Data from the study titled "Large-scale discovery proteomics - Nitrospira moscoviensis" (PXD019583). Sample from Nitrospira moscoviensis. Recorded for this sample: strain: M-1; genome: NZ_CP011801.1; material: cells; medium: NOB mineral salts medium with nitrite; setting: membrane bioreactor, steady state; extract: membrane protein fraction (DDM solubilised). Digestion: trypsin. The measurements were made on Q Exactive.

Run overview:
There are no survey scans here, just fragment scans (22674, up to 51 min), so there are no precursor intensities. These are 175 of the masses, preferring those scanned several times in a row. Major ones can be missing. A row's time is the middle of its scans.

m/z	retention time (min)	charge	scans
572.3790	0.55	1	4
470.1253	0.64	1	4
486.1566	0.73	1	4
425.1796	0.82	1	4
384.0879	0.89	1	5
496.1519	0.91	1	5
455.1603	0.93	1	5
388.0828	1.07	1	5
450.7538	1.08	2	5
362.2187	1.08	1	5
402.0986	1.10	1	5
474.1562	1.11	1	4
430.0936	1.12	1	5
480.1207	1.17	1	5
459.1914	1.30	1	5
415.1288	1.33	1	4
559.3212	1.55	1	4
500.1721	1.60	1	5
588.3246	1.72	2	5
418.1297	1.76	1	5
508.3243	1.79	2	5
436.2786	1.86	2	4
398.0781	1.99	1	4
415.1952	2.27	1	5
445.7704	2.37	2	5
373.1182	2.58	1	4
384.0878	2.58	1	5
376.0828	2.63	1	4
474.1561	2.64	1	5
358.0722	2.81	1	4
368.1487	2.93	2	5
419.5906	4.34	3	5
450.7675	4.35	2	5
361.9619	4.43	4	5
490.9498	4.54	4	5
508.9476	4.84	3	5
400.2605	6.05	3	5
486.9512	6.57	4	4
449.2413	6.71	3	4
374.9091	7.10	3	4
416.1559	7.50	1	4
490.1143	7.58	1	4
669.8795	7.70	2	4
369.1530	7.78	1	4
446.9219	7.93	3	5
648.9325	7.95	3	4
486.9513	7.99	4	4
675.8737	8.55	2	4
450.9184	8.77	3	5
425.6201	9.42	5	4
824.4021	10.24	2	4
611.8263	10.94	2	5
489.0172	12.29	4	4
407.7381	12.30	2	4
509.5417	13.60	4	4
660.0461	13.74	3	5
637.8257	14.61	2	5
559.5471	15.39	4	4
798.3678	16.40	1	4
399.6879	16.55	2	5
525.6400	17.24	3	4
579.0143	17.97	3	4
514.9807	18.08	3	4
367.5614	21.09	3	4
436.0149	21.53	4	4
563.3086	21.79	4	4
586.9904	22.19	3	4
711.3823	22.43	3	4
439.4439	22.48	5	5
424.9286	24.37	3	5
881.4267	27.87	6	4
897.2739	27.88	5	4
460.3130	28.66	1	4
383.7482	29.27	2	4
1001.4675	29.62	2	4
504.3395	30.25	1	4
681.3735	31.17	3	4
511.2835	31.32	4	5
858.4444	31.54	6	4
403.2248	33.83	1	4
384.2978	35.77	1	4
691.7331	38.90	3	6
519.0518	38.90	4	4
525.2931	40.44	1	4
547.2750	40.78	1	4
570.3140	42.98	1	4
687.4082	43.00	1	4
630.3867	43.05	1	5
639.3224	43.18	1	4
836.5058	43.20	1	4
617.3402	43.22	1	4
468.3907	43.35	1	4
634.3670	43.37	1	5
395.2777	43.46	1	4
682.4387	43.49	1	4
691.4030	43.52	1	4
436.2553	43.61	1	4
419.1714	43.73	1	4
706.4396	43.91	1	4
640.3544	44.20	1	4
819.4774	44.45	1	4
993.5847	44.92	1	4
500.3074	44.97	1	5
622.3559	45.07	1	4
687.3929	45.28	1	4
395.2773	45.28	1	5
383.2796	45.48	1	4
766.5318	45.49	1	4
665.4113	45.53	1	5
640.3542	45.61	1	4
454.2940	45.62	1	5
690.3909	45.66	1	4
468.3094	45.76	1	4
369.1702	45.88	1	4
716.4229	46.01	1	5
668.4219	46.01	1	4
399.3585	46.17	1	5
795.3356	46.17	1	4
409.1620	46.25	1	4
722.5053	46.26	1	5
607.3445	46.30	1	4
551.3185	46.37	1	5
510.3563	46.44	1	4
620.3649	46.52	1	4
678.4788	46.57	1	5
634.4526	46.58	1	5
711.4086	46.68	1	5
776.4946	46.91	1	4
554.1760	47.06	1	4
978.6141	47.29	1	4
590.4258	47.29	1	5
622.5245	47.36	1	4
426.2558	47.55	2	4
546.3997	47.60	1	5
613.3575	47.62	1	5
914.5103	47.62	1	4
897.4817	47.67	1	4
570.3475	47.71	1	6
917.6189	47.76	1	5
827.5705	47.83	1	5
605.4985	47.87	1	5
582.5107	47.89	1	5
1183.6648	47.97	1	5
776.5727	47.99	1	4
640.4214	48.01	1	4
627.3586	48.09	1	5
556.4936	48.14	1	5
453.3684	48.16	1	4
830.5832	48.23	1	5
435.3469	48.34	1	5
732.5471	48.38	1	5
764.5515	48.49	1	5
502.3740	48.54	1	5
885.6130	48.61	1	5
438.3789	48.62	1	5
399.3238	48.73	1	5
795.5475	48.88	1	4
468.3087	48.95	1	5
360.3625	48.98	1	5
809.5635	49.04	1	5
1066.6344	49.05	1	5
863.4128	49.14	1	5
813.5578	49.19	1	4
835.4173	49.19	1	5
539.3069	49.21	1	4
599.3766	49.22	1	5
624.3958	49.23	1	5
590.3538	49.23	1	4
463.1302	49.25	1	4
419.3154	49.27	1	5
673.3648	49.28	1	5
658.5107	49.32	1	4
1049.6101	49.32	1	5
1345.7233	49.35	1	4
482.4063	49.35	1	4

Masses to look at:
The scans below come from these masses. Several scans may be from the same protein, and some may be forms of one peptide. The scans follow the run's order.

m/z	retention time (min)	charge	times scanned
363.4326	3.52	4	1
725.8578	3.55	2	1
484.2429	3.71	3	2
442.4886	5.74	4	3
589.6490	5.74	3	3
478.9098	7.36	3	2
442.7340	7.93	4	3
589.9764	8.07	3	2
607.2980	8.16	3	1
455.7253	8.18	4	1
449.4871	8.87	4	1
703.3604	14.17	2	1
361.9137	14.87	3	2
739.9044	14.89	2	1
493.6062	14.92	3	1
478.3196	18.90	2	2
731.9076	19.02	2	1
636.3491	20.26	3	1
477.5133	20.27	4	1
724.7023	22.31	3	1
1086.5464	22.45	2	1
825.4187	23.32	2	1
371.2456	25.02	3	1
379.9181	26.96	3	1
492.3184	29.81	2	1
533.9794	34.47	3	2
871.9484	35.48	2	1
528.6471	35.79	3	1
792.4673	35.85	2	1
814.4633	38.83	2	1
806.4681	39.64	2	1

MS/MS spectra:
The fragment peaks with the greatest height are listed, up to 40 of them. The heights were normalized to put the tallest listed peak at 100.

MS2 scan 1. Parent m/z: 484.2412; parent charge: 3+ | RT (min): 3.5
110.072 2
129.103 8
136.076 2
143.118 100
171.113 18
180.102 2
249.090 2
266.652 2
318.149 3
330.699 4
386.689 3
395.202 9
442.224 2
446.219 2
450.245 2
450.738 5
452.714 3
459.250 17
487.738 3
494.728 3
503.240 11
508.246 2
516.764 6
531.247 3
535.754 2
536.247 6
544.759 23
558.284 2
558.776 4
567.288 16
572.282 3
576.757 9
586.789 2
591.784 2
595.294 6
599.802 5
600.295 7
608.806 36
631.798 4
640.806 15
Ranked matches:
1) GIM[Oxidation]TDQESRRNK (0.90)
Source protein: Small ribosomal subunit protein uS8 (rpsH, A0A0K2G9M0)
Peaks accounted for: 143.118 -> a2 | 608.806 -> y10-CH4SO++ | 171.113 -> b2 | 459.250 -> y7++ | 567.288 -> y9++ | 640.806 -> y10++ | 129.103 -> y1-H2O | 516.764 -> y8++ | 450.738 -> y7-NH3++ | 558.776 -> y9-NH3++ | 330.699 -> y5++ | 631.798 -> y10-H2O++ | 318.149 -> b3 | 558.284 -> y9-H2O++ | 450.245 -> y7-H2O++ | 508.246 -> y8-NH3++ | 249.090 -> internal-M[Oxidation]T

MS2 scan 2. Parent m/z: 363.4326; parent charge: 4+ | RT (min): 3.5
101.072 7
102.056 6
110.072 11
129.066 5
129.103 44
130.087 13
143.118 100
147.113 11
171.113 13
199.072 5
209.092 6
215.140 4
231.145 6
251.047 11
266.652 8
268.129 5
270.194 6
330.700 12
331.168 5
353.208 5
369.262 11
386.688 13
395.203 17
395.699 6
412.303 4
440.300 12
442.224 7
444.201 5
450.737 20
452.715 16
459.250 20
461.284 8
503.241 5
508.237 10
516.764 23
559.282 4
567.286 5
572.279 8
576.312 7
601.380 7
The same neutral mass as scan 1, at another charge and at about the same time. Shared peaks include scan 1's b2, y5++, y7++, y8++ and y9++.
Ranked matches:
1) GIM[Oxidation]TDQESRRNK (0.99)
Source protein: Small ribosomal subunit protein uS8 (rpsH, A0A0K2G9M0)
Peaks accounted for: 143.118 -> a2 | 129.103 -> y1-H2O | 516.764 -> y8++ | 459.250 -> y7++ | 450.737 -> y7-NH3++ | 130.087 -> y1-NH3 | 171.113 -> b2 | 330.700 -> y5++ | 147.113 -> y1 | 101.072 -> imm(Q) | 102.056 -> imm(E) | 567.286 -> y9++

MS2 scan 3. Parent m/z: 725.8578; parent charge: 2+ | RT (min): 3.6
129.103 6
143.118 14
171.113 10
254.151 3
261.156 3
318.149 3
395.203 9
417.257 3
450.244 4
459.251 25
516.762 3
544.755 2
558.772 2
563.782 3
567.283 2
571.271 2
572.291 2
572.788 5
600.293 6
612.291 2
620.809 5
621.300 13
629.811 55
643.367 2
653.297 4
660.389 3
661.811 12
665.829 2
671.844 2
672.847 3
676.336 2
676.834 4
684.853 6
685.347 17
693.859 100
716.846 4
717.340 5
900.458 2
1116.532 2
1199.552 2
Same neutral mass as scan 2, in a different charge state and at about the same time. The peaks in common include that scan's b2, y7++, y8++ and y9++.
Ranked matches:
1) GIM[Oxidation]TDQESRRNK (0.99)
Source protein: Small ribosomal subunit protein uS8 (rpsH, A0A0K2G9M0)
Peaks accounted for: 693.859 -> precursor-CH4SO++ | 459.251 -> y7++ | 143.118 -> a2 | 171.113 -> b2 | 129.103 -> y1-H2O | 717.340 -> precursor-NH3++ | 450.244 -> y7-H2O++ | 716.846 -> precursor-H2O++ | 660.389 -> y5 | 254.151 -> b3-CH4SO | 417.257 -> y3 | 261.156 -> y2 | 516.762 -> y8++ | 318.149 -> b3 | 900.458 -> y7-NH3 | 1116.532 -> y9-NH3 | 558.772 -> y9-NH3++ | 643.367 -> y5-NH3 | 567.283 -> y9++

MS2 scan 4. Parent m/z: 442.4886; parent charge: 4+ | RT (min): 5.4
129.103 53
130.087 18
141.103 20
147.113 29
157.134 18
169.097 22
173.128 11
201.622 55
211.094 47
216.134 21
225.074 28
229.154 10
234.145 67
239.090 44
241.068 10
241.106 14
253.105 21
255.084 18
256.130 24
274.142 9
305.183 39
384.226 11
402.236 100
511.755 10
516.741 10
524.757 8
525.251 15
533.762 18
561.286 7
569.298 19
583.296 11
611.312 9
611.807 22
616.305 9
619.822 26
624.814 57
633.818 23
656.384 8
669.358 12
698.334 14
Ranked matches:
1) NGSQRRHETVTVPASK (0.90)
Source protein: Small ribosomal subunit protein uS8 (rpsH, A0A0K2G9M0)
Peaks accounted for: 402.236 -> y4 | 234.145 -> y2 | 624.814 -> b11-H2O++ | 201.622 -> y4++ | 129.103 -> y1-H2O | 305.183 -> y3 | 147.113 -> y1 | 256.130 -> internal-PAS | 633.818 -> b11++ | 169.097 -> internal-PA | 216.134 -> y2-H2O | 141.103 -> internal-PA-CO | 130.087 -> y1-NH3 | 533.762 -> b9++ | 525.251 -> b5-H2O | 583.296 -> b10++ | 384.226 -> y4-H2O | 524.757 -> b9-H2O++

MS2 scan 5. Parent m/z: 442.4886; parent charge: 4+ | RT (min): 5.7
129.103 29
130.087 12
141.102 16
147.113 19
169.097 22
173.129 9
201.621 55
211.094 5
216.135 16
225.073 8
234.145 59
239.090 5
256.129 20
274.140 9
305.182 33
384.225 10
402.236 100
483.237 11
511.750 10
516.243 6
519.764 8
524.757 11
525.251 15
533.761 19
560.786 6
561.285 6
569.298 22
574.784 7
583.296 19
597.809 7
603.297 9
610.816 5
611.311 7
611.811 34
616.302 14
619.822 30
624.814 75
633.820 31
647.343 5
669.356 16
Same precursor as scan 4 and at about the same time. The peaks in common include scan 4's b9++, b10++, b11++, y1, y2, y3, y4 and y4++.
Ranked matches:
1) NGSQRRHETVTVPASK (0.99)
Source protein: Small ribosomal subunit protein uS8 (rpsH, A0A0K2G9M0)
Peaks accounted for: 402.236 -> y4 | 624.814 -> b11-H2O++ | 234.145 -> y2 | 201.621 -> y4++ | 305.182 -> y3 | 633.820 -> b11++ | 129.103 -> y1-H2O | 169.097 -> internal-PA | 256.129 -> internal-PAS | 533.761 -> b9++ | 583.296 -> b10++ | 147.113 -> y1 | 216.135 -> y2-H2O | 141.102 -> internal-PA-CO | 525.251 -> b5-H2O | 130.087 -> y1-NH3 | 524.757 -> b9-H2O++ | 483.237 -> b8++ | 384.225 -> y4-H2O | 574.784 -> b10-NH3++

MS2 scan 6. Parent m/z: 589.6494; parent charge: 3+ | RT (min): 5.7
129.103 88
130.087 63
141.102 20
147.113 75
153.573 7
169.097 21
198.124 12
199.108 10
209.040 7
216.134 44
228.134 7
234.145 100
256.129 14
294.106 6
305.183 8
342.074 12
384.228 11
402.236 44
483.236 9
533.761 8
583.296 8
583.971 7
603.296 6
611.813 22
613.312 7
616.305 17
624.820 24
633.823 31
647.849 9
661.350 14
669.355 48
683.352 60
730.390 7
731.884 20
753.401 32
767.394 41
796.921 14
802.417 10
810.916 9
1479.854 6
The same neutral mass as scan 4, at another charge and at about the same time. Shared peaks include scan 4's b9++, b10++, b11++, y1, y2, y3 and y4.
Ranked matches:
1) NGSQRRHETVTVPASK (0.99)
Source protein: Small ribosomal subunit protein uS8 (rpsH, A0A0K2G9M0)
Peaks accounted for: 234.145 -> y2 | 129.103 -> y1-H2O | 147.113 -> y1 | 130.087 -> y1-NH3 | 683.352 -> b12++ | 402.236 -> y4 | 216.134 -> y2-H2O | 767.394 -> b14++ | 633.823 -> b11++ | 624.820 -> b11-H2O++ | 169.097 -> internal-PA | 141.102 -> internal-PA-CO | 731.884 -> b13++ | 256.129 -> internal-PAS | 384.228 -> y4-H2O | 810.916 -> b15++ | 483.236 -> b8++ | 305.183 -> y3 | 533.761 -> b9++ | 583.296 -> b10++ | 583.971 -> precursor-NH3+++

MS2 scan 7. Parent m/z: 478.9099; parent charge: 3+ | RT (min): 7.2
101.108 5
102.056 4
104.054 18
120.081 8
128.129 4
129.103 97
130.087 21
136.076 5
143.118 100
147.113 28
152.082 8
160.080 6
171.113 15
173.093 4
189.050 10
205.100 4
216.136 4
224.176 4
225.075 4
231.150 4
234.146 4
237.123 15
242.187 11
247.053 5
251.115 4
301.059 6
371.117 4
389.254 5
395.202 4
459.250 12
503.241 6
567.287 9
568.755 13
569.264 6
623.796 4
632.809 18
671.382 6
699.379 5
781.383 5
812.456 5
Relative to scan 3, this peptide measures about 15.99 Da lighter. Recurring here: scan 3's b2, y7++ and y9++.
Ranked matches:
1) GIMTDQESRRNK (0.90)
Source protein: Small ribosomal subunit protein uS8 (rpsH, A0A0K2G9M0)
Peaks accounted for: 143.118 -> a2 | 129.103 -> y1-H2O | 147.113 -> y1 | 130.087 -> y1-NH3 | 632.809 -> y10++ | 104.054 -> imm(M) | 171.113 -> b2 | 459.250 -> y7++ | 567.287 -> y9++ | 101.108 -> imm(K) | 623.796 -> y10-H2O++ | 102.056 -> imm(E)

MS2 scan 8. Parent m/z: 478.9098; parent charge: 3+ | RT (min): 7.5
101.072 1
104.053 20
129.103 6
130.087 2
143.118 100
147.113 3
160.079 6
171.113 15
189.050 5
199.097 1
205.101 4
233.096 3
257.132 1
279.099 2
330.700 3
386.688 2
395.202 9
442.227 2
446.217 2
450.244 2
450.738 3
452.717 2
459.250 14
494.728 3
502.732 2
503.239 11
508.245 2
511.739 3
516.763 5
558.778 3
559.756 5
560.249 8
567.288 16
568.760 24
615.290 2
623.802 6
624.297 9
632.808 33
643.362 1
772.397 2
Same precursor as scan 7 and at about the same time. Recurring here: that scan's b2, y1, y7++, y9++ and y10++.
Ranked matches:
1) GIMTDQESRRNK (0.99)
Source protein: Small ribosomal subunit protein uS8 (rpsH, A0A0K2G9M0)
Peaks accounted for: 143.118 -> a2 | 632.808 -> y10++ | 104.053 -> imm(M) | 567.288 -> y9++ | 171.113 -> b2 | 459.250 -> y7++ | 624.297 -> y10-NH3++ | 129.103 -> y1-H2O | 623.802 -> y10-H2O++ | 516.763 -> y8++ | 205.101 -> internal-MT-CO | 233.096 -> internal-MT | 558.778 -> y9-NH3++ | 450.738 -> y7-NH3++ | 330.700 -> y5++ | 147.113 -> y1 | 450.244 -> y7-H2O++ | 130.087 -> y1-NH3 | 643.362 -> y5-NH3 | 101.072 -> imm(Q)

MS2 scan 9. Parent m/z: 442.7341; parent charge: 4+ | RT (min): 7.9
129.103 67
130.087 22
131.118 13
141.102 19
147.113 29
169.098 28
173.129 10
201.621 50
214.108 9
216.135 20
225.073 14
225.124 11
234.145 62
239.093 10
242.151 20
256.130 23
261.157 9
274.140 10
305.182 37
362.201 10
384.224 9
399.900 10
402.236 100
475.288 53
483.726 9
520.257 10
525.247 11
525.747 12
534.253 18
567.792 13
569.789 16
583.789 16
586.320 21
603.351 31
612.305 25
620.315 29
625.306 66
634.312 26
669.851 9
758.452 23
Compared with scan 6, the neutral mass is about 0.98 Da heavier. Shared peaks include that scan's y1, y2, y3 and y4. Shifted by that mass, divided by the ion's charge: that scan's b8++ to 483.726, b9++ to 534.253, b10++ to 583.789, b11++ to 634.312.
Ranked matches:
1) N[Deamidated]GSQRRHETVTVPASK (0.95)
Source protein: Small ribosomal subunit protein uS8 (rpsH, A0A0K2G9M0)
Peaks accounted for: 402.236 -> y4 | 129.103 -> y1-H2O | 625.306 -> b11-H2O++ | 234.145 -> y2 | 201.621 -> y4++ | 305.182 -> y3 | 147.113 -> y1 | 169.098 -> internal-PA | 634.312 -> b11++ | 256.130 -> internal-PAS | 130.087 -> y1-NH3 | 242.151 -> y5-H2O++ | 216.135 -> y2-H2O | 141.102 -> internal-PA-CO | 534.253 -> b9++ | 583.789 -> b10++ | 525.747 -> b9-H2O++ isotope | 525.247 -> b9-H2O++ | 483.726 -> b8++ | 384.224 -> y4-H2O

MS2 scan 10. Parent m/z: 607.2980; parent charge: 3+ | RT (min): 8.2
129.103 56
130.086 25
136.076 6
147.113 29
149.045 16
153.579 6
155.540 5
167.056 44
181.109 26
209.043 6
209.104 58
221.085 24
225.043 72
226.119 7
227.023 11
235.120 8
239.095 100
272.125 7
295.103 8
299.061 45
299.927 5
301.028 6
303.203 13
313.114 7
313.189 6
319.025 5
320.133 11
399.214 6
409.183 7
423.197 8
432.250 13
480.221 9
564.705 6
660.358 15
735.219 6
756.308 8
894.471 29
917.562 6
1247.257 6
Ranked matches:
1) HAEAAGM[Oxidation]KNPHLDEGVK (0.99)
Source protein: Metal-binding protein SmbP (smbP, A0A0K2GGB0)
Peaks accounted for: 209.104 -> b2 | 129.103 -> y1-H2O | 147.113 -> y1 | 894.471 -> y8 | 181.109 -> a2 | 130.086 -> y1-NH3 | 660.358 -> y6 | 303.203 -> y3 | 432.250 -> y4 | 320.133 -> b3-H2O | 480.221 -> b5 | 409.183 -> b4 | 272.125 -> internal-AEA | 399.214 -> y7++

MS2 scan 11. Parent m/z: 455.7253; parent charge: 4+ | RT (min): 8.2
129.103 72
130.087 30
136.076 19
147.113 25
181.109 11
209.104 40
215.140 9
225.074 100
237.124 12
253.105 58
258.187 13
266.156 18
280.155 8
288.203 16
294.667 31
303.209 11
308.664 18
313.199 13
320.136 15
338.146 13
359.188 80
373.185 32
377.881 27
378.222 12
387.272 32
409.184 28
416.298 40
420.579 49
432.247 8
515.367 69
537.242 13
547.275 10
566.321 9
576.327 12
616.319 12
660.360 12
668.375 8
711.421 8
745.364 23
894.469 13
The same neutral mass as scan 10, at another charge and at about the same time. The peaks in common include that scan's b2, b4, y1, y4, y6 and y8.
Ranked matches:
1) HAEAAGM[Oxidation]KNPHLDEGVK (0.99)
Source protein: Metal-binding protein SmbP (smbP, A0A0K2GGB0)
Peaks accounted for: 129.103 -> y1-H2O | 209.104 -> b2 | 130.087 -> y1-NH3 | 409.184 -> b4 | 147.113 -> y1 | 320.136 -> b3-H2O | 894.469 -> y8 | 537.242 -> b6 | 338.146 -> b3 | 660.360 -> y6 | 181.109 -> a2 | 547.275 -> y5 | 432.247 -> y4

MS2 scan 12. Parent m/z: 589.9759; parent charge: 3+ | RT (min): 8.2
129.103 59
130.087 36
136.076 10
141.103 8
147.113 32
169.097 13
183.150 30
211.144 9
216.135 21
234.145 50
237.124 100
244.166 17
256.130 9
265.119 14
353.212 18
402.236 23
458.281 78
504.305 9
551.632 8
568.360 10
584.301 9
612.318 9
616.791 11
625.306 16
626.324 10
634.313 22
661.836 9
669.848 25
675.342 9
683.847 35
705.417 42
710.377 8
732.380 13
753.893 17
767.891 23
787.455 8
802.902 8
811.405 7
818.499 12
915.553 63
Same neutral mass as scan 9, in a different charge state and at about the same time. Recurring here: scan 9's b11++, y1, y2 and y4.
Ranked matches:
1) N[Deamidated]GSQRRHETVTVPASK (0.70)
Source protein: Small ribosomal subunit protein uS8 (rpsH, A0A0K2G9M0), if the peptide is right
Peaks accounted for: 129.103 -> y1-H2O | 234.145 -> y2 | 130.087 -> y1-NH3 | 683.847 -> b12++ | 147.113 -> y1 | 402.236 -> y4 | 767.891 -> b14++ | 634.313 -> b11++ | 216.135 -> y2-H2O | 625.306 -> b11-H2O++ | 732.380 -> b13++ | 584.301 -> precursor-NH3+++ | 256.130 -> internal-PAS | 551.632 -> y15+++ | 811.405 -> b15++

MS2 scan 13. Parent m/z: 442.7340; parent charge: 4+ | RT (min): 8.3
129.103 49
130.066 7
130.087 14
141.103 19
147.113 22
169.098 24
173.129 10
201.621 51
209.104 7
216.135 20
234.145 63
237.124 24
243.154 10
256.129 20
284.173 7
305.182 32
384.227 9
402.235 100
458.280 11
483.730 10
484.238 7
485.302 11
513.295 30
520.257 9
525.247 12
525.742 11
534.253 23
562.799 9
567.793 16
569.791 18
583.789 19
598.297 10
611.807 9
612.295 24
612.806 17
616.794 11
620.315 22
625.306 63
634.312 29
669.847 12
The same precursor as scan 9 and at about the same time. Recurring here: scan 9's b9++, b10++, b11++, y1, y2, y3, y4 and y4++.
Ranked matches:
1) N[Deamidated]GSQRRHETVTVPASK (0.95)
Source protein: Small ribosomal subunit protein uS8 (rpsH, A0A0K2G9M0)
Peaks accounted for: 402.235 -> y4 | 234.145 -> y2 | 625.306 -> b11-H2O++ | 201.621 -> y4++ | 129.103 -> y1-H2O | 305.182 -> y3 | 634.312 -> b11++ | 169.098 -> internal-PA | 534.253 -> b9++ | 147.113 -> y1 | 216.135 -> y2-H2O | 256.129 -> internal-PAS | 141.103 -> internal-PA-CO | 583.789 -> b10++ | 130.087 -> y1-NH3 | 525.247 -> b9-H2O++ | 525.742 -> b9-NH3++ | 483.730 -> b8++ | 384.227 -> y4-H2O

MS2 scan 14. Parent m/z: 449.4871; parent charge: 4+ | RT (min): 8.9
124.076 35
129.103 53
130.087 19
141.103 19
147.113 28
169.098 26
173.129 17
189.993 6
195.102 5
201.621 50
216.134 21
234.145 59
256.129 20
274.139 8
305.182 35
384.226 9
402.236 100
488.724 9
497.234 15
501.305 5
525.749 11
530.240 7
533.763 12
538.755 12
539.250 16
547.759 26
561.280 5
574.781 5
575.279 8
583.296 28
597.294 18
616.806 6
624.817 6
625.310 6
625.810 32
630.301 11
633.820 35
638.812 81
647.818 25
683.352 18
Against scan 6, this peptide measures about 27.99 Da heavier. The peaks in common include scan 6's y1, y2, y3 and y4. Shifted by that mass, divided by the ion's charge: that scan's b8++ to 497.234, b9++ to 547.759, b10++ to 597.294, b11++ to 647.818.
Ranked matches:
1) [Formyl]-NGSQRRHETVTVPASK (0.85)
Source protein: Small ribosomal subunit protein uS8 (rpsH, A0A0K2G9M0)
Peaks accounted for: 402.236 -> y4 | 638.812 -> b11-H2O++ | 234.145 -> y2 | 129.103 -> y1-H2O | 201.621 -> y4++ | 305.182 -> y3 | 147.113 -> y1 | 169.098 -> internal-PA | 547.759 -> b9++ | 647.818 -> b11++ | 216.134 -> y2-H2O | 256.129 -> internal-PAS | 141.103 -> internal-PA-CO | 130.087 -> y1-NH3 | 597.294 -> b10++ | 539.250 -> b9-NH3++ | 497.234 -> b8++ | 538.755 -> b9-H2O++ | 384.226 -> y4-H2O | 488.724 -> b8-NH3++ | 501.305 -> y5

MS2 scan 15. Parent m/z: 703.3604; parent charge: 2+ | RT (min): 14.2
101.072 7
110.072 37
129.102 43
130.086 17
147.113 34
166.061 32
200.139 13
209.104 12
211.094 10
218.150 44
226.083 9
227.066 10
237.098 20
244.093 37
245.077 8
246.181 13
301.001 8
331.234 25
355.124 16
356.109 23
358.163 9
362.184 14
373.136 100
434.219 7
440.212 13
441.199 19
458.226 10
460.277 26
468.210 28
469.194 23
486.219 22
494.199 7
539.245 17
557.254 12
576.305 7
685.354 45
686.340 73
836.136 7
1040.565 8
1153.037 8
Ranked matches:
1) [Formyl]-HAEGAVTHLSEVK (0.85)
Source protein: Metal-binding protein SmbP (smbP, A0A0K2GGB0)
Peaks accounted for: 129.102 -> y1-H2O | 110.072 -> imm(H) | 147.113 -> y1 | 166.061 -> b1 | 237.098 -> b2 | 130.086 -> y1-NH3 | 246.181 -> y2 | 209.104 -> a2 | 1040.565 -> y10 | 494.199 -> b5 | 576.305 -> y11-H2O++

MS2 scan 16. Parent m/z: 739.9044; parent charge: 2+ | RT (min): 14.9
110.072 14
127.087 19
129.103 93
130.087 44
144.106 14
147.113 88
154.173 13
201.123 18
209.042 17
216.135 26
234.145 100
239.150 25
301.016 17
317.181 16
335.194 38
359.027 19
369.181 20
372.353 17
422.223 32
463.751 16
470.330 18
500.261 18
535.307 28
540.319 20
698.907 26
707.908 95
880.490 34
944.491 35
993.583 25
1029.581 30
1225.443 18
Ranked matches:
1) VRNGIGM[Oxidation]SILSTSK (0.90)
Source protein: Small ribosomal subunit protein uS8 (rpsH, A0A0K2G9M0)
Peaks accounted for: 234.145 -> y2 | 129.103 -> y1-H2O | 147.113 -> y1 | 130.087 -> y1-NH3 | 335.194 -> y3 | 944.491 -> b9 | 422.223 -> y4 | 535.307 -> y5 | 216.135 -> y2-H2O | 239.150 -> b2-NH3 | 993.583 -> b10-CH4SO | 540.319 -> b5 | 201.123 -> internal-SI | 317.181 -> y3-H2O | 463.751 -> b9-H2O++

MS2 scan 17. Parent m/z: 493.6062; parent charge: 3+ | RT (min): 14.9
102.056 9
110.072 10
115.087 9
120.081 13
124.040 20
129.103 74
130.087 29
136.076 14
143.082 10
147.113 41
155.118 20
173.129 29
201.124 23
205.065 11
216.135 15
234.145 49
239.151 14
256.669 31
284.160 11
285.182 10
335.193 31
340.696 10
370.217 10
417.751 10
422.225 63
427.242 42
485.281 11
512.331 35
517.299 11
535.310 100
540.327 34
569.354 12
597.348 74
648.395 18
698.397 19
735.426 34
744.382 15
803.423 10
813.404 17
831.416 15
Same neutral mass as scan 16, in a different charge state and at about the same time. Recurring here: that scan's b5, y1, y2, y3, y4 and y5.
Ranked matches:
1) VRNGIGM[Oxidation]SILSTSK (0.99)
Source protein: Small ribosomal subunit protein uS8 (rpsH, A0A0K2G9M0)
Peaks accounted for: 535.310 -> y5 | 597.348 -> b6 | 129.103 -> y1-H2O | 422.225 -> y4 | 234.145 -> y2 | 427.242 -> b4 | 147.113 -> y1 | 512.331 -> a5 | 735.426 -> y7 | 540.327 -> b5 | 335.193 -> y3 | 130.087 -> y1-NH3 | 173.129 -> internal-SI-CO | 201.124 -> internal-SI | 648.395 -> y6 | 813.404 -> b8-H2O | 831.416 -> b8 | 216.135 -> y2-H2O | 744.382 -> b7 | 239.151 -> b2-NH3 | 569.354 -> a6 | 205.065 -> internal-GM[Oxidation] | 517.299 -> y5-H2O | 803.423 -> a8 | 370.217 -> b3

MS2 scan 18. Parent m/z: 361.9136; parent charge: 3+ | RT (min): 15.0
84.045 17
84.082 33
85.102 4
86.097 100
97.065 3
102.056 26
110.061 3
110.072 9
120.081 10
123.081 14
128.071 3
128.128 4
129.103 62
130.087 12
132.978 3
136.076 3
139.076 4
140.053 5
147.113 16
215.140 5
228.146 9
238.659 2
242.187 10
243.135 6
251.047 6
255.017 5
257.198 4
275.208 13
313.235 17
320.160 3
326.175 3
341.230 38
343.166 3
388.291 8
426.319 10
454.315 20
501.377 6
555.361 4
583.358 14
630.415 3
Ranked matches:
1) RAILEILKK (0.99)
Source protein: Small ribosomal subunit protein uS8 (rpsH, A0A0K2G9M0)
Peaks accounted for: 86.097 -> imm(L/I) | 129.103 -> y1-H2O | 341.230 -> b3 | 84.082 -> imm(K-NH3) | 102.056 -> imm(E) | 454.315 -> b4 | 313.235 -> a3 | 84.045 -> imm(E-H2O) | 147.113 -> y1 | 583.358 -> b5 | 275.208 -> y2 | 130.087 -> y1-NH3 | 242.187 -> internal-LK | 426.319 -> a4 | 228.146 -> b2 | 388.291 -> y3 | 501.377 -> y4 | 243.135 -> internal-LE | 215.140 -> internal-LE-CO | 555.361 -> a5 | 257.198 -> y2-H2O | 630.415 -> y5

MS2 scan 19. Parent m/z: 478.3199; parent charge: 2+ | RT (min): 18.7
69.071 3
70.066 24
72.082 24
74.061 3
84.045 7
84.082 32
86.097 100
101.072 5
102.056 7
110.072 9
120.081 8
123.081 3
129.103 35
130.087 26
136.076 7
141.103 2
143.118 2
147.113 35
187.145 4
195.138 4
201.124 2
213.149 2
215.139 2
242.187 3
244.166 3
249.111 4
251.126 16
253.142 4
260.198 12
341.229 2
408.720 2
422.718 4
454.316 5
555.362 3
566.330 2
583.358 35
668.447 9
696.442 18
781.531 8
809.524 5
Against scan 18, the neutral mass is about 128.09 Da lighter. Shared peaks include that scan's b3, b4, b5 and y1. Moved by the same mass: scan 18's y3 to 260.198 (y2 here).
Ranked matches:
1) RAILEILK (0.98)
Source protein: Small ribosomal subunit protein uS8 (rpsH, A0A0K2G9M0)
Peaks accounted for: 86.097 -> imm(L/I) | 129.103 -> y1-H2O | 583.358 -> b5 | 147.113 -> y1 | 84.082 -> imm(K-NH3) | 130.087 -> y1-NH3 | 696.442 -> b6 | 260.198 -> y2 | 668.447 -> a6 | 781.531 -> a7 | 84.045 -> imm(E-H2O) | 102.056 -> imm(E) | 454.316 -> b4 | 809.524 -> b7 | 555.362 -> a5 | 242.187 -> y2-H2O | 341.229 -> b3 | 566.330 -> b5-NH3

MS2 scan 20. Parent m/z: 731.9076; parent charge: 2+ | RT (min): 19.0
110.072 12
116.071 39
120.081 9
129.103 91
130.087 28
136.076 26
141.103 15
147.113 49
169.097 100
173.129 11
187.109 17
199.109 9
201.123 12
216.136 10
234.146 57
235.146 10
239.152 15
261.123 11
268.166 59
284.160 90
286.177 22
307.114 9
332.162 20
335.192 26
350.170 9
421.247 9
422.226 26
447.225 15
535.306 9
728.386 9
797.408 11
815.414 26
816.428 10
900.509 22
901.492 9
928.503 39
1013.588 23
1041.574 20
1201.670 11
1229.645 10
Compared with scan 16, the neutral mass is about 15.99 Da lighter. The peaks in common include that scan's y1, y2, y3, y4 and y5. Moved by the same mass: scan 16's b9 to 928.503.
Ranked matches:
1) VRNGIGMSILSTSK (0.99)
Source protein: Small ribosomal subunit protein uS8 (rpsH, A0A0K2G9M0)
Peaks accounted for: 129.103 -> y1-H2O | 234.146 -> y2 | 147.113 -> y1 | 928.503 -> b9 | 130.087 -> y1-NH3 | 422.226 -> y4 | 335.192 -> y3 | 815.414 -> b8 | 1013.588 -> a10 | 900.509 -> a9 | 1041.574 -> b10 | 332.162 -> internal-MSI | 239.152 -> b2-NH3 | 1201.670 -> a12 | 797.408 -> b8-H2O | 1229.645 -> b12 | 216.136 -> y2-H2O | 728.386 -> b7 | 535.306 -> y5

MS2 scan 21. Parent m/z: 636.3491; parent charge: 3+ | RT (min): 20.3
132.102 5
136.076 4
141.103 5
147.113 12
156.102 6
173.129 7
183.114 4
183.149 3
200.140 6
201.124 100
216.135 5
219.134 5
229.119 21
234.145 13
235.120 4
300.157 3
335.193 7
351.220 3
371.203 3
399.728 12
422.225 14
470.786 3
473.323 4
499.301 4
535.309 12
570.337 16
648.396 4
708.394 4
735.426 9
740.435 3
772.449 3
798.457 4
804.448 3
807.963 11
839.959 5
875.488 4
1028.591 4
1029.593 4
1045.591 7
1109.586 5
Compared with scan 17, the neutral mass is about 428.23 Da heavier. Recurring here: that scan's y1, y2, y3, y4, y5, y6 and y7.
Ranked matches:
1) DIAKVRN[Deamidated]GIGM[Oxidation]SILSTSK (0.90)
Source protein: Small ribosomal subunit protein uS8 (rpsH, A0A0K2G9M0)
Peaks accounted for: 201.124 -> a2 | 229.119 -> b2 | 422.225 -> y4 | 234.145 -> y2 | 399.728 -> b7++ | 535.309 -> y5 | 147.113 -> y1 | 807.963 -> y16-CH4SO++ | 735.426 -> y7 | 335.193 -> y3 | 1045.591 -> y11-CH4SO | 200.140 -> internal-AK | 839.959 -> y16++ | 1109.586 -> y11 | 216.135 -> y2-H2O | 648.396 -> y6 | 499.301 -> internal-KVRN[Deamidated] | 875.488 -> y9-CH4SO | 371.203 -> internal-VRN[Deamidated] | 772.449 -> y15-CH4SO++ | 804.448 -> y15++ | 300.157 -> b3

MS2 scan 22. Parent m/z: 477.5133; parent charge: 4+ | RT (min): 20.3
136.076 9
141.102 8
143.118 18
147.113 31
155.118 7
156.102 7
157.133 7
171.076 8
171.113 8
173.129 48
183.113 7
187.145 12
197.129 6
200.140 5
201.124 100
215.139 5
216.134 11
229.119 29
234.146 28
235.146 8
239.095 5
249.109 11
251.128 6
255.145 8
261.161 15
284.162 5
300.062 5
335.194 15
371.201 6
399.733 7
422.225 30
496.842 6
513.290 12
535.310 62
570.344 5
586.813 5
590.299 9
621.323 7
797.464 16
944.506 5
Same neutral mass as scan 21, at another charge and at about the same time. Recurring here: that scan's b2, b7++, y1, y2, y3, y4 and y5.
Ranked matches:
1) DIAKVRN[Deamidated]GIGM[Oxidation]SILSTSK (0.85)
Source protein: Small ribosomal subunit protein uS8 (rpsH, A0A0K2G9M0)
Peaks accounted for: 201.124 -> a2 | 535.310 -> y5 | 147.113 -> y1 | 422.225 -> y4 | 229.119 -> b2 | 234.146 -> y2 | 143.118 -> internal-GI-CO | 335.194 -> y3 | 513.290 -> b10++ | 216.134 -> y2-H2O | 171.113 -> internal-GI | 621.323 -> b12-H2O++ | 399.733 -> b7++ | 200.140 -> internal-AK | 586.813 -> b11++

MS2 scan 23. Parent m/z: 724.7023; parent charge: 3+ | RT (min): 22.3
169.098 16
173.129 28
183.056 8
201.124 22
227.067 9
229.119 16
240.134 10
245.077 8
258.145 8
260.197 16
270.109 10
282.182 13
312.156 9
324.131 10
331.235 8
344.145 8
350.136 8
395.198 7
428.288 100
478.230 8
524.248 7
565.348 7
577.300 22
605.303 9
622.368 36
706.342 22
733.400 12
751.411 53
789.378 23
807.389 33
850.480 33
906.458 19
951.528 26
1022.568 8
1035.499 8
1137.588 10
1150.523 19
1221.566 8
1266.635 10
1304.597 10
Ranked matches:
1) KEGYVETVEDATVEGHPALK (0.99)
Source protein: Small ribosomal subunit protein uS8 (rpsH, A0A0K2G9M0)
Peaks accounted for: 428.288 -> y4 | 751.411 -> y7 | 622.368 -> y6 | 807.389 -> b7 | 850.480 -> y8 | 173.129 -> internal-TV-CO | 951.528 -> y9 | 789.378 -> b7-H2O | 706.342 -> b6 | 577.300 -> b5 | 201.124 -> internal-TV | 1150.523 -> b10 | 906.458 -> b8 | 260.197 -> y2 | 169.098 -> internal-PA | 229.119 -> internal-VE | 282.182 -> internal-PAL | 733.400 -> y7-H2O | 324.131 -> internal-EGH | 240.134 -> b2-H2O | 1304.597 -> b12-H2O | 1137.588 -> y11 | 1266.635 -> y12 | 227.067 -> internal-ED-H2O | 478.230 -> b4 | 258.145 -> b2 | 1022.568 -> y10 | 331.235 -> y3 | 344.145 -> internal-VED | 1035.499 -> b9 | 245.077 -> internal-ED | 1221.566 -> b11 | 350.136 -> internal-EGY | 565.348 -> y5

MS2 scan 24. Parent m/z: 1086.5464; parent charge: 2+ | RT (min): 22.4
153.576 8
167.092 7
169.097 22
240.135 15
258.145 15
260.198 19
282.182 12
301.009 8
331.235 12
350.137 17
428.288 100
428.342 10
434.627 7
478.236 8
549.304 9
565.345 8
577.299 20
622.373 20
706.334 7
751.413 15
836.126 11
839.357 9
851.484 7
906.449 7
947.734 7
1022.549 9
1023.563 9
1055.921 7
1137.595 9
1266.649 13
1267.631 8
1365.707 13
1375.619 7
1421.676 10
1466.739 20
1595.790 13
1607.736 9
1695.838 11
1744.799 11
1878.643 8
Same neutral mass as scan 23, at another charge and at about the same time. The peaks in common include that scan's y3, y4, y5, y6, y7, y10, y11 and y12.
Ranked matches:
1) KEGYVETVEDATVEGHPALK (0.99)
Source protein: Small ribosomal subunit protein uS8 (rpsH, A0A0K2G9M0)
Peaks accounted for: 428.288 -> y4 | 169.097 -> internal-PA | 1466.739 -> y14 | 577.299 -> b5 | 622.373 -> y6 | 260.198 -> y2 | 350.137 -> internal-EGY | 751.413 -> y7 | 240.135 -> b2-H2O | 258.145 -> b2 | 1266.649 -> y12 | 1595.790 -> y15 | 1365.707 -> y13 | 282.182 -> internal-PAL | 331.235 -> y3 | 1744.799 -> b16 | 1421.676 -> b13 | 1137.595 -> y11 | 1607.736 -> b15 | 549.304 -> a5 | 1022.549 -> y10 | 565.345 -> y5 | 478.236 -> b4 | 906.449 -> b8 | 706.334 -> b6

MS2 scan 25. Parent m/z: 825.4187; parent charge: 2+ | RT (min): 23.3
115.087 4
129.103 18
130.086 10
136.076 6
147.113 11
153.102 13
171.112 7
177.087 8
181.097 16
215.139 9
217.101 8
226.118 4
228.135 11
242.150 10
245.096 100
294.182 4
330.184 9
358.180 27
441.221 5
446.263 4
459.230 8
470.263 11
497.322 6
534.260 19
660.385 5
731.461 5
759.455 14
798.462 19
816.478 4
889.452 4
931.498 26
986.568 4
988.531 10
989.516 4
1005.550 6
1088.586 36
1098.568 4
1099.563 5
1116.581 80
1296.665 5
Ranked matches:
1) VQLRYVGDGQPM[Oxidation]ITG (0.99)
Source protein: Small ribosomal subunit protein uS8 (rpsH, A0A0K2G9M0)
Peaks accounted for: 1116.581 -> b10 | 1088.586 -> a10 | 358.180 -> internal-PM[Oxidation]I | 931.498 -> b8 | 534.260 -> y5 | 798.462 -> b7-H2O | 759.455 -> b6 | 228.135 -> b2 | 470.263 -> y5-CH4SO | 988.531 -> b9 | 177.087 -> y2 | 459.230 -> internal-PM[Oxidation]IT | 497.322 -> b4 | 136.076 -> imm(Y) | 1099.563 -> b10-NH3 | 660.385 -> b5 | 731.461 -> a6 | 816.478 -> b7 | 1098.568 -> b10-H2O

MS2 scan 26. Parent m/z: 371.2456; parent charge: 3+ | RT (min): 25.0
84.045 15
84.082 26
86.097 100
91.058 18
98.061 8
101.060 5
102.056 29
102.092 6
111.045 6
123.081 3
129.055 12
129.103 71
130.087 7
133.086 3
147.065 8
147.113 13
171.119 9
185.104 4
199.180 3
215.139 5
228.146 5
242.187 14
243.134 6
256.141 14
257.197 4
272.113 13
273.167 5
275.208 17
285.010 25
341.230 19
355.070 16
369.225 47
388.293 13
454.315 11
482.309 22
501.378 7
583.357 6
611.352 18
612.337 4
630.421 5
Against scan 18, the neutral mass is about 28.00 Da heavier. Recurring here: that scan's y1, y2, y3, y4 and y5. Moved by the same mass: scan 18's b2 to 256.141, b3 to 369.225, b4 to 482.309, b5 to 611.352.
Ranked matches:
1) [Formyl]-RAILEILKK (0.80)
Source protein: Small ribosomal subunit protein uS8 (rpsH, A0A0K2G9M0), if the peptide is right
Peaks accounted for: 86.097 -> imm(L/I) | 129.103 -> y1-H2O | 369.225 -> b3 | 102.056 -> imm(E) | 84.082 -> imm(K-NH3) | 482.309 -> b4 | 341.230 -> a3 | 611.352 -> b5 | 275.208 -> y2 | 84.045 -> imm(E-H2O) | 256.141 -> b2 | 242.187 -> internal-LK | 147.113 -> y1 | 388.293 -> y3 | 454.315 -> a4 | 501.378 -> y4 | 130.087 -> y1-NH3 | 243.134 -> internal-LE | 583.357 -> a5 | 630.421 -> y5 | 228.146 -> a2 | 215.139 -> internal-LE-CO | 257.197 -> y2-H2O | 185.104 -> b1

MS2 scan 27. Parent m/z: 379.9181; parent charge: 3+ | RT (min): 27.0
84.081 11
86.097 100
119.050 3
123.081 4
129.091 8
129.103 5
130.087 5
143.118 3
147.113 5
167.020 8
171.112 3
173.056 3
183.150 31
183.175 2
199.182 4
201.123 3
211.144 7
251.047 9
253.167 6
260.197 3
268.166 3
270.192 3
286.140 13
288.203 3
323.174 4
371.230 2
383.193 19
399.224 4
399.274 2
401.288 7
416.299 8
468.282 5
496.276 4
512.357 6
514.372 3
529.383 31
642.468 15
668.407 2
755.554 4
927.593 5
Ranked matches:
1) PIGDLLIRLK (0.99)
Source protein: Small ribosomal subunit protein uS8 (rpsH, A0A0K2G9M0)
Peaks accounted for: 86.097 -> imm(L/I) | 183.150 -> a2 | 529.383 -> y4 | 383.193 -> b4 | 642.468 -> y5 | 286.140 -> internal-IGD | 84.081 -> imm(K-NH3) | 416.299 -> y3 | 211.144 -> b2 | 512.357 -> y4-NH3 | 129.103 -> y1-H2O | 130.087 -> y1-NH3 | 147.113 -> y1 | 468.282 -> a5 | 927.593 -> y8 | 755.554 -> y6 | 496.276 -> b5 | 399.224 -> internal-IGDL | 270.192 -> internal-IR | 171.112 -> internal-IG | 143.118 -> internal-IG-CO | 268.166 -> b3 | 173.056 -> internal-GD | 260.197 -> y2 | 399.274 -> y3-NH3

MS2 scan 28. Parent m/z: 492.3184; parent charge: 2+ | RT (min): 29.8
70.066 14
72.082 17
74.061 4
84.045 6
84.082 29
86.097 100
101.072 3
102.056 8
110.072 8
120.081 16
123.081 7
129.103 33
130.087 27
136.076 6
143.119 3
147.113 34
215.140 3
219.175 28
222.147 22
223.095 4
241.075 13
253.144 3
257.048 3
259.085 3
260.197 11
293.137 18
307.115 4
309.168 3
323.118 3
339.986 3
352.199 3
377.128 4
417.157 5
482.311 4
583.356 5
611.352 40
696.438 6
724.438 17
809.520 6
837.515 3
Against scan 19, this peptide measures about 28.00 Da heavier. The peaks in common include that scan's y1 and y2. Moved by the same mass: scan 19's b4 to 482.311, b5 to 611.352, b6 to 724.438, b7 to 837.515.
Ranked matches:
1) [Formyl]-RAILEILK (0.80)
Source protein: Small ribosomal subunit protein uS8 (rpsH, A0A0K2G9M0), if the peptide is right
Peaks accounted for: 86.097 -> imm(L/I) | 611.352 -> b5 | 147.113 -> y1 | 129.103 -> y1-H2O | 84.082 -> imm(K-NH3) | 130.087 -> y1-NH3 | 724.438 -> b6 | 260.197 -> y2 | 102.056 -> imm(E) | 809.520 -> a7 | 696.438 -> a6 | 84.045 -> imm(E-H2O) | 583.356 -> a5 | 482.311 -> b4 | 837.515 -> b7 | 352.199 -> b3-NH3

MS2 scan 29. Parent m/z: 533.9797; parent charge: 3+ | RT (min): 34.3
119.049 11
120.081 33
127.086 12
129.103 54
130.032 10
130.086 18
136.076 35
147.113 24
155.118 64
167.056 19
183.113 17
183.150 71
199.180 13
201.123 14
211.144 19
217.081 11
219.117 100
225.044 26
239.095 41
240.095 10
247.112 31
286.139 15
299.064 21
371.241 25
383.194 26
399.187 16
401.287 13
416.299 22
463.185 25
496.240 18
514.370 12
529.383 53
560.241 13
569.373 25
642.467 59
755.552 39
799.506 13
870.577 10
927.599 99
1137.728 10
Against scan 27, the neutral mass is about 462.18 Da heavier. Recurring here: that scan's y1, y3, y4, y5, y6 and y8.
Ranked matches:
1) M[Oxidation]VTDPIGDLLIRLK (0.99)
Source protein: Small ribosomal subunit protein uS8 (rpsH, A0A0K2G9M0)
Peaks accounted for: 219.117 -> a2 | 927.599 -> y8 | 183.150 -> internal-PI-CO | 642.467 -> y5 | 129.103 -> y1-H2O | 529.383 -> y4 | 755.552 -> y6 | 247.112 -> b2 | 383.194 -> internal-DPIG | 569.373 -> y10++ | 463.185 -> b4 | 147.113 -> y1 | 416.299 -> y3 | 211.144 -> internal-PI | 130.086 -> y1-NH3 | 496.240 -> b5-CH4SO | 183.113 -> b2-CH4SO | 399.187 -> b4-CH4SO | 286.139 -> internal-IGD | 201.123 -> internal-VT | 560.241 -> b5 | 217.081 -> internal-TD | 870.577 -> y7 | 1137.728 -> y10

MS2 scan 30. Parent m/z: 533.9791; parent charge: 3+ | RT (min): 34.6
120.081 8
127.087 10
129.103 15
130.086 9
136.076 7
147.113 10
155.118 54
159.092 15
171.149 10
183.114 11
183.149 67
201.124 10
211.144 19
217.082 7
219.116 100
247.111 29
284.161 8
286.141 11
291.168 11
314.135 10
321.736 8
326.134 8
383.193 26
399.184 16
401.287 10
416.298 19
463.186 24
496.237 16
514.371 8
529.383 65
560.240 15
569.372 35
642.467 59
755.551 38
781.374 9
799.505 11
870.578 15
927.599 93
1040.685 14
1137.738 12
Same precursor as scan 29 and at about the same time. Recurring here: scan 29's y3, y4, y5, y6, y7, y8, y10 and y10++.
Ranked matches:
1) M[Oxidation]VTDPIGDLLIRLK (0.99)
Source protein: Small ribosomal subunit protein uS8 (rpsH, A0A0K2G9M0)
Peaks accounted for: 219.116 -> a2 | 927.599 -> y8 | 183.149 -> internal-PI-CO | 529.383 -> y4 | 642.467 -> y5 | 755.551 -> y6 | 569.372 -> y10++ | 247.111 -> b2 | 383.193 -> internal-DPIG | 463.186 -> b4 | 416.298 -> y3 | 211.144 -> internal-PI | 496.237 -> b5-CH4SO | 129.103 -> y1-H2O | 870.578 -> y7 | 560.240 -> b5 | 1040.685 -> y9 | 1137.738 -> y10 | 183.114 -> b2-CH4SO | 286.141 -> internal-IGD | 201.124 -> internal-VT | 147.113 -> y1 | 314.135 -> internal-TDP | 130.086 -> y1-NH3 | 781.374 -> b8-CH4SO | 284.161 -> b3-CH4SO | 321.736 -> y5++ | 217.082 -> internal-TD

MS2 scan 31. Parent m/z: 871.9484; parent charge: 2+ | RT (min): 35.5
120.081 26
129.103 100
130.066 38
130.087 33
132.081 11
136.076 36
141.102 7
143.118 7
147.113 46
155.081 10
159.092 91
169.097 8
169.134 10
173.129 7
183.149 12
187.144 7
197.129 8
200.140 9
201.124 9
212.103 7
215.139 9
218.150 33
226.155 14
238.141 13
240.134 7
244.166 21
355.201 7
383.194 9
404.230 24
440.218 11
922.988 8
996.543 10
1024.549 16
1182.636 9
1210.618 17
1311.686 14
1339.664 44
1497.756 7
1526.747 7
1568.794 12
Ranked matches:
1) [Gln->pyro-Glu]-QASIGISREVWEWAK (0.99)
Source protein: Uncharacterized protein (NITMOv2_1737, A0A0K2GC16)
Peaks accounted for: 129.103 -> y1-H2O | 159.092 -> imm(W) | 147.113 -> y1 | 1339.664 -> b12 | 218.150 -> y2 | 130.087 -> y1-NH3 | 404.230 -> y3 | 1210.618 -> b11 | 1024.549 -> b10 | 440.218 -> b5 | 155.081 -> a2 | 996.543 -> a10 | 383.194 -> b4 | 201.124 -> y2-NH3 | 1182.636 -> a11 | 200.140 -> y2-H2O | 355.201 -> a4

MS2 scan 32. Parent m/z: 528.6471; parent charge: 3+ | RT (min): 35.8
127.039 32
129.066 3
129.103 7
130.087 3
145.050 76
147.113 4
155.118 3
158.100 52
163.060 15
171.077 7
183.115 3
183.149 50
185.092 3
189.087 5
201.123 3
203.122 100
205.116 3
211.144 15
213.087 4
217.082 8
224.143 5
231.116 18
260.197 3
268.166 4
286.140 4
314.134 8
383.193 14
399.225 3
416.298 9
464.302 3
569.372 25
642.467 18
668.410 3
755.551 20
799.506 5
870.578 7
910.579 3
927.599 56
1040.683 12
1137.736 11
Compared with scan 30, this peptide measures about 16.00 Da lighter. Recurring here: scan 30's y3, y5, y6, y7, y8, y9, y10 and y10++. Moved by the same mass: that scan's b2 to 231.116.
Ranked matches:
1) MVTDPIGDLLIRLK (0.99)
Source protein: Small ribosomal subunit protein uS8 (rpsH, A0A0K2G9M0)
Peaks accounted for: 203.122 -> a2 | 927.599 -> y8 | 183.149 -> internal-PI-CO | 569.372 -> y10++ | 755.551 -> y6 | 642.467 -> y5 | 231.116 -> b2 | 211.144 -> internal-PI | 383.193 -> internal-DPIG | 1040.683 -> y9 | 1137.736 -> y10 | 416.298 -> y3 | 314.134 -> internal-TDP | 217.082 -> internal-TD | 870.578 -> y7 | 129.103 -> y1-H2O | 189.087 -> internal-TD-CO | 268.166 -> internal-PIG | 147.113 -> y1 | 286.140 -> internal-IGD | 213.087 -> internal-DP | 201.123 -> internal-VT | 399.225 -> internal-IGDL | 130.087 -> y1-NH3 | 910.579 -> y8-NH3 | 260.197 -> y2 | 464.302 -> y8++ | 668.410 -> y12-H2O++ | 185.092 -> internal-DP-CO

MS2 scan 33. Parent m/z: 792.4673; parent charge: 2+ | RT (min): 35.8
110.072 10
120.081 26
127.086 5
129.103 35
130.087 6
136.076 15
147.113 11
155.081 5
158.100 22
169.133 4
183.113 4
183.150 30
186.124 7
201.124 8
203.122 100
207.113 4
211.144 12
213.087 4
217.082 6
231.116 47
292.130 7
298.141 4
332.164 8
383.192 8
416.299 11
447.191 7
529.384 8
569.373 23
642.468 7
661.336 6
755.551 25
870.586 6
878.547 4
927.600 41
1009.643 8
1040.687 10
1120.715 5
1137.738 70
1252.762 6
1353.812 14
The same neutral mass as scan 32, at another charge and at about the same time. Shared peaks include scan 32's y3, y5, y6, y7, y8, y9, y10 and y10++.
Ranked matches:
1) MVTDPIGDLLIRLK (0.99)
Source protein: Small ribosomal subunit protein uS8 (rpsH, A0A0K2G9M0)
Peaks accounted for: 203.122 -> a2 | 1137.738 -> y10 | 231.116 -> b2 | 927.600 -> y8 | 129.103 -> y1-H2O | 183.150 -> internal-PI-CO | 755.551 -> y6 | 569.373 -> y10++ | 1353.812 -> y12 | 211.144 -> internal-PI | 147.113 -> y1 | 416.299 -> y3 | 1040.687 -> y9 | 332.164 -> b3 | 529.384 -> y4 | 201.124 -> internal-VT | 383.192 -> internal-DPIG | 642.468 -> y5 | 447.191 -> b4 | 130.087 -> y1-NH3 | 870.586 -> y7 | 1252.762 -> y11 | 217.082 -> internal-TD | 1120.715 -> y10-NH3 | 183.113 -> internal-VT-H2O | 213.087 -> internal-DP

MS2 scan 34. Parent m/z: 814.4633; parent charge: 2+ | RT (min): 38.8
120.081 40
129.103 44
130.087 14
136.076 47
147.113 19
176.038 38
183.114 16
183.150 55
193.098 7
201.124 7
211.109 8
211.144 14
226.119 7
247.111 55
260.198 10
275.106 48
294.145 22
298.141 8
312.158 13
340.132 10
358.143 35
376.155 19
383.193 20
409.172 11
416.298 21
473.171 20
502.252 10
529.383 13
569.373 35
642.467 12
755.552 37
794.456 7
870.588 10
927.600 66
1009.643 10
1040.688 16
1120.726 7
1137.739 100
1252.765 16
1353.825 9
Relative to scan 29, the neutral mass is about 27.99 Da heavier. Shared peaks include that scan's y1, y3, y4, y5, y6, y8, y10 and y10++. Shifted by that mass: that scan's b2 to 275.106.
Ranked matches:
1) [Formyl]-M[Oxidation]VTDPIGDLLIRLK (0.90)
Source protein: Small ribosomal subunit protein uS8 (rpsH, A0A0K2G9M0)
Peaks accounted for: 1137.739 -> y10 | 927.600 -> y8 | 247.111 -> a2 | 183.150 -> internal-PI-CO | 275.106 -> b2 | 129.103 -> y1-H2O | 176.038 -> b1 | 755.552 -> y6 | 569.373 -> y10++ | 358.143 -> b3-H2O | 416.298 -> y3 | 473.171 -> b4-H2O | 383.193 -> internal-DPIG | 376.155 -> b3 | 147.113 -> y1 | 1040.688 -> y9 | 1252.765 -> y11 | 183.114 -> internal-VT-H2O | 130.087 -> y1-NH3 | 211.144 -> internal-PI | 529.383 -> y4 | 312.158 -> b3-CH4SO | 642.467 -> y5 | 260.198 -> y2 | 1353.825 -> y12 | 211.109 -> b2-CH4SO | 201.124 -> internal-VT

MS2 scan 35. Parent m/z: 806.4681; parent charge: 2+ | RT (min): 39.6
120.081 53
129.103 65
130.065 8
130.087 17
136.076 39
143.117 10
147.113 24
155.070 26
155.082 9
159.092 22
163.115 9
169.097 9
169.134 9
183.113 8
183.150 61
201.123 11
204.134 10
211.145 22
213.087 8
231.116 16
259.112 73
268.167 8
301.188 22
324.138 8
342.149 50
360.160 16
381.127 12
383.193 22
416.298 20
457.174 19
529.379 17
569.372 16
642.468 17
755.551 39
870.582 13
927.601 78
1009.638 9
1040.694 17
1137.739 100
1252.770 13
Relative to scan 34, the neutral mass is about 15.99 Da lighter. The peaks in common include scan 34's y4, y5, y6, y8, y9, y10, y10++ and y11. Shifted by that mass: scan 34's b2 to 259.112, b3 to 360.160.
Ranked matches:
1) [Formyl]-MVTDPIGDLLIRLK (0.85)
Source protein: Small ribosomal subunit protein uS8 (rpsH, A0A0K2G9M0)
Peaks accounted for: 1137.739 -> y10 | 927.601 -> y8 | 259.112 -> b2 | 129.103 -> y1-H2O | 183.150 -> internal-PI-CO | 342.149 -> b3-H2O | 755.551 -> y6 | 147.113 -> y1 | 383.193 -> internal-DPIG | 211.145 -> internal-PI | 416.298 -> y3 | 457.174 -> b4-H2O | 642.468 -> y5 | 1040.694 -> y9 | 529.379 -> y4 | 130.087 -> y1-NH3 | 360.160 -> b3 | 231.116 -> a2 | 569.372 -> y10++ | 1252.770 -> y11 | 870.582 -> y7 | 201.123 -> internal-VT | 183.113 -> internal-VT-H2O | 213.087 -> internal-DP | 268.167 -> internal-PIG

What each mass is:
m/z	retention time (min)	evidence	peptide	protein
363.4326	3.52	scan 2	GIM[Oxidation]TDQESRRNK	rpsH
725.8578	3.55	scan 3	GIM[Oxidation]TDQESRRNK	rpsH
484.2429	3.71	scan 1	GIM[Oxidation]TDQESRRNK	rpsH
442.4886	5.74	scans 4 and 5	NGSQRRHETVTVPASK	rpsH
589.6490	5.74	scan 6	NGSQRRHETVTVPASK	rpsH
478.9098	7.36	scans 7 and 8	GIMTDQESRRNK	rpsH
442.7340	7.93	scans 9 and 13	N[Deamidated]GSQRRHETVTVPASK	rpsH
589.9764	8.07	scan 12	N[Deamidated]GSQRRHETVTVPASK (uncertain)	rpsH, if the peptide is right
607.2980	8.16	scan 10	HAEAAGM[Oxidation]KNPHLDEGVK	smbP
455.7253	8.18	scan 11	HAEAAGM[Oxidation]KNPHLDEGVK	smbP
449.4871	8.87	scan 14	[Formyl]-NGSQRRHETVTVPASK	rpsH
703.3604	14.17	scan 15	[Formyl]-HAEGAVTHLSEVK	smbP
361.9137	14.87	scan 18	RAILEILKK	rpsH
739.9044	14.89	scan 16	VRNGIGM[Oxidation]SILSTSK	rpsH
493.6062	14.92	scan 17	VRNGIGM[Oxidation]SILSTSK	rpsH
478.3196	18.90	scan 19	RAILEILK	rpsH
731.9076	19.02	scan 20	VRNGIGMSILSTSK	rpsH
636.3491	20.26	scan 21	DIAKVRN[Deamidated]GIGM[Oxidation]SILSTSK	rpsH
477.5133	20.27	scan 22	DIAKVRN[Deamidated]GIGM[Oxidation]SILSTSK	rpsH
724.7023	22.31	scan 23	KEGYVETVEDATVEGHPALK	rpsH
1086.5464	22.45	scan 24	KEGYVETVEDATVEGHPALK	rpsH
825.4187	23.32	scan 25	VQLRYVGDGQPM[Oxidation]ITG	rpsH
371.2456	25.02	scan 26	[Formyl]-RAILEILKK (uncertain)	rpsH, if the peptide is right
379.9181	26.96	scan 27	PIGDLLIRLK	rpsH
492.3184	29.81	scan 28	[Formyl]-RAILEILK (uncertain)	rpsH, if the peptide is right
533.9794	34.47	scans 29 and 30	M[Oxidation]VTDPIGDLLIRLK	rpsH
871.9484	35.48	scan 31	[Gln->pyro-Glu]-QASIGISREVWEWAK	Uncharacterized protein (A0A0K2GC16)
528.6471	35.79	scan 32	MVTDPIGDLLIRLK	rpsH
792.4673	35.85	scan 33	MVTDPIGDLLIRLK	rpsH
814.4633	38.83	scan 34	[Formyl]-M[Oxidation]VTDPIGDLLIRLK	rpsH
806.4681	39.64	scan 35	[Formyl]-MVTDPIGDLLIRLK	rpsH

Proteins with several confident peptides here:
- Scans 1, 2, 3, 4, 5, 6, 7, 8, 9, 13, 14, 16, 17, 18, 19, 20, 21, 22, 23, 24, 25, 27, 29, 30, 32, 33, 34 and 35: 10 peptides of Small ribosomal subunit protein uS8 (rpsH, A0A0K2G9M0). These scans cover residues 1-30, 33-75 and 92-121 of its 131 residues. Scans 12, 26 and 28 may belong here too.
- Scans 10, 11 and 15: 2 peptides of Metal-binding protein SmbP (smbP, A0A0K2GGB0). These scans cover residues 67-83 and 103-115 of its 115 residues.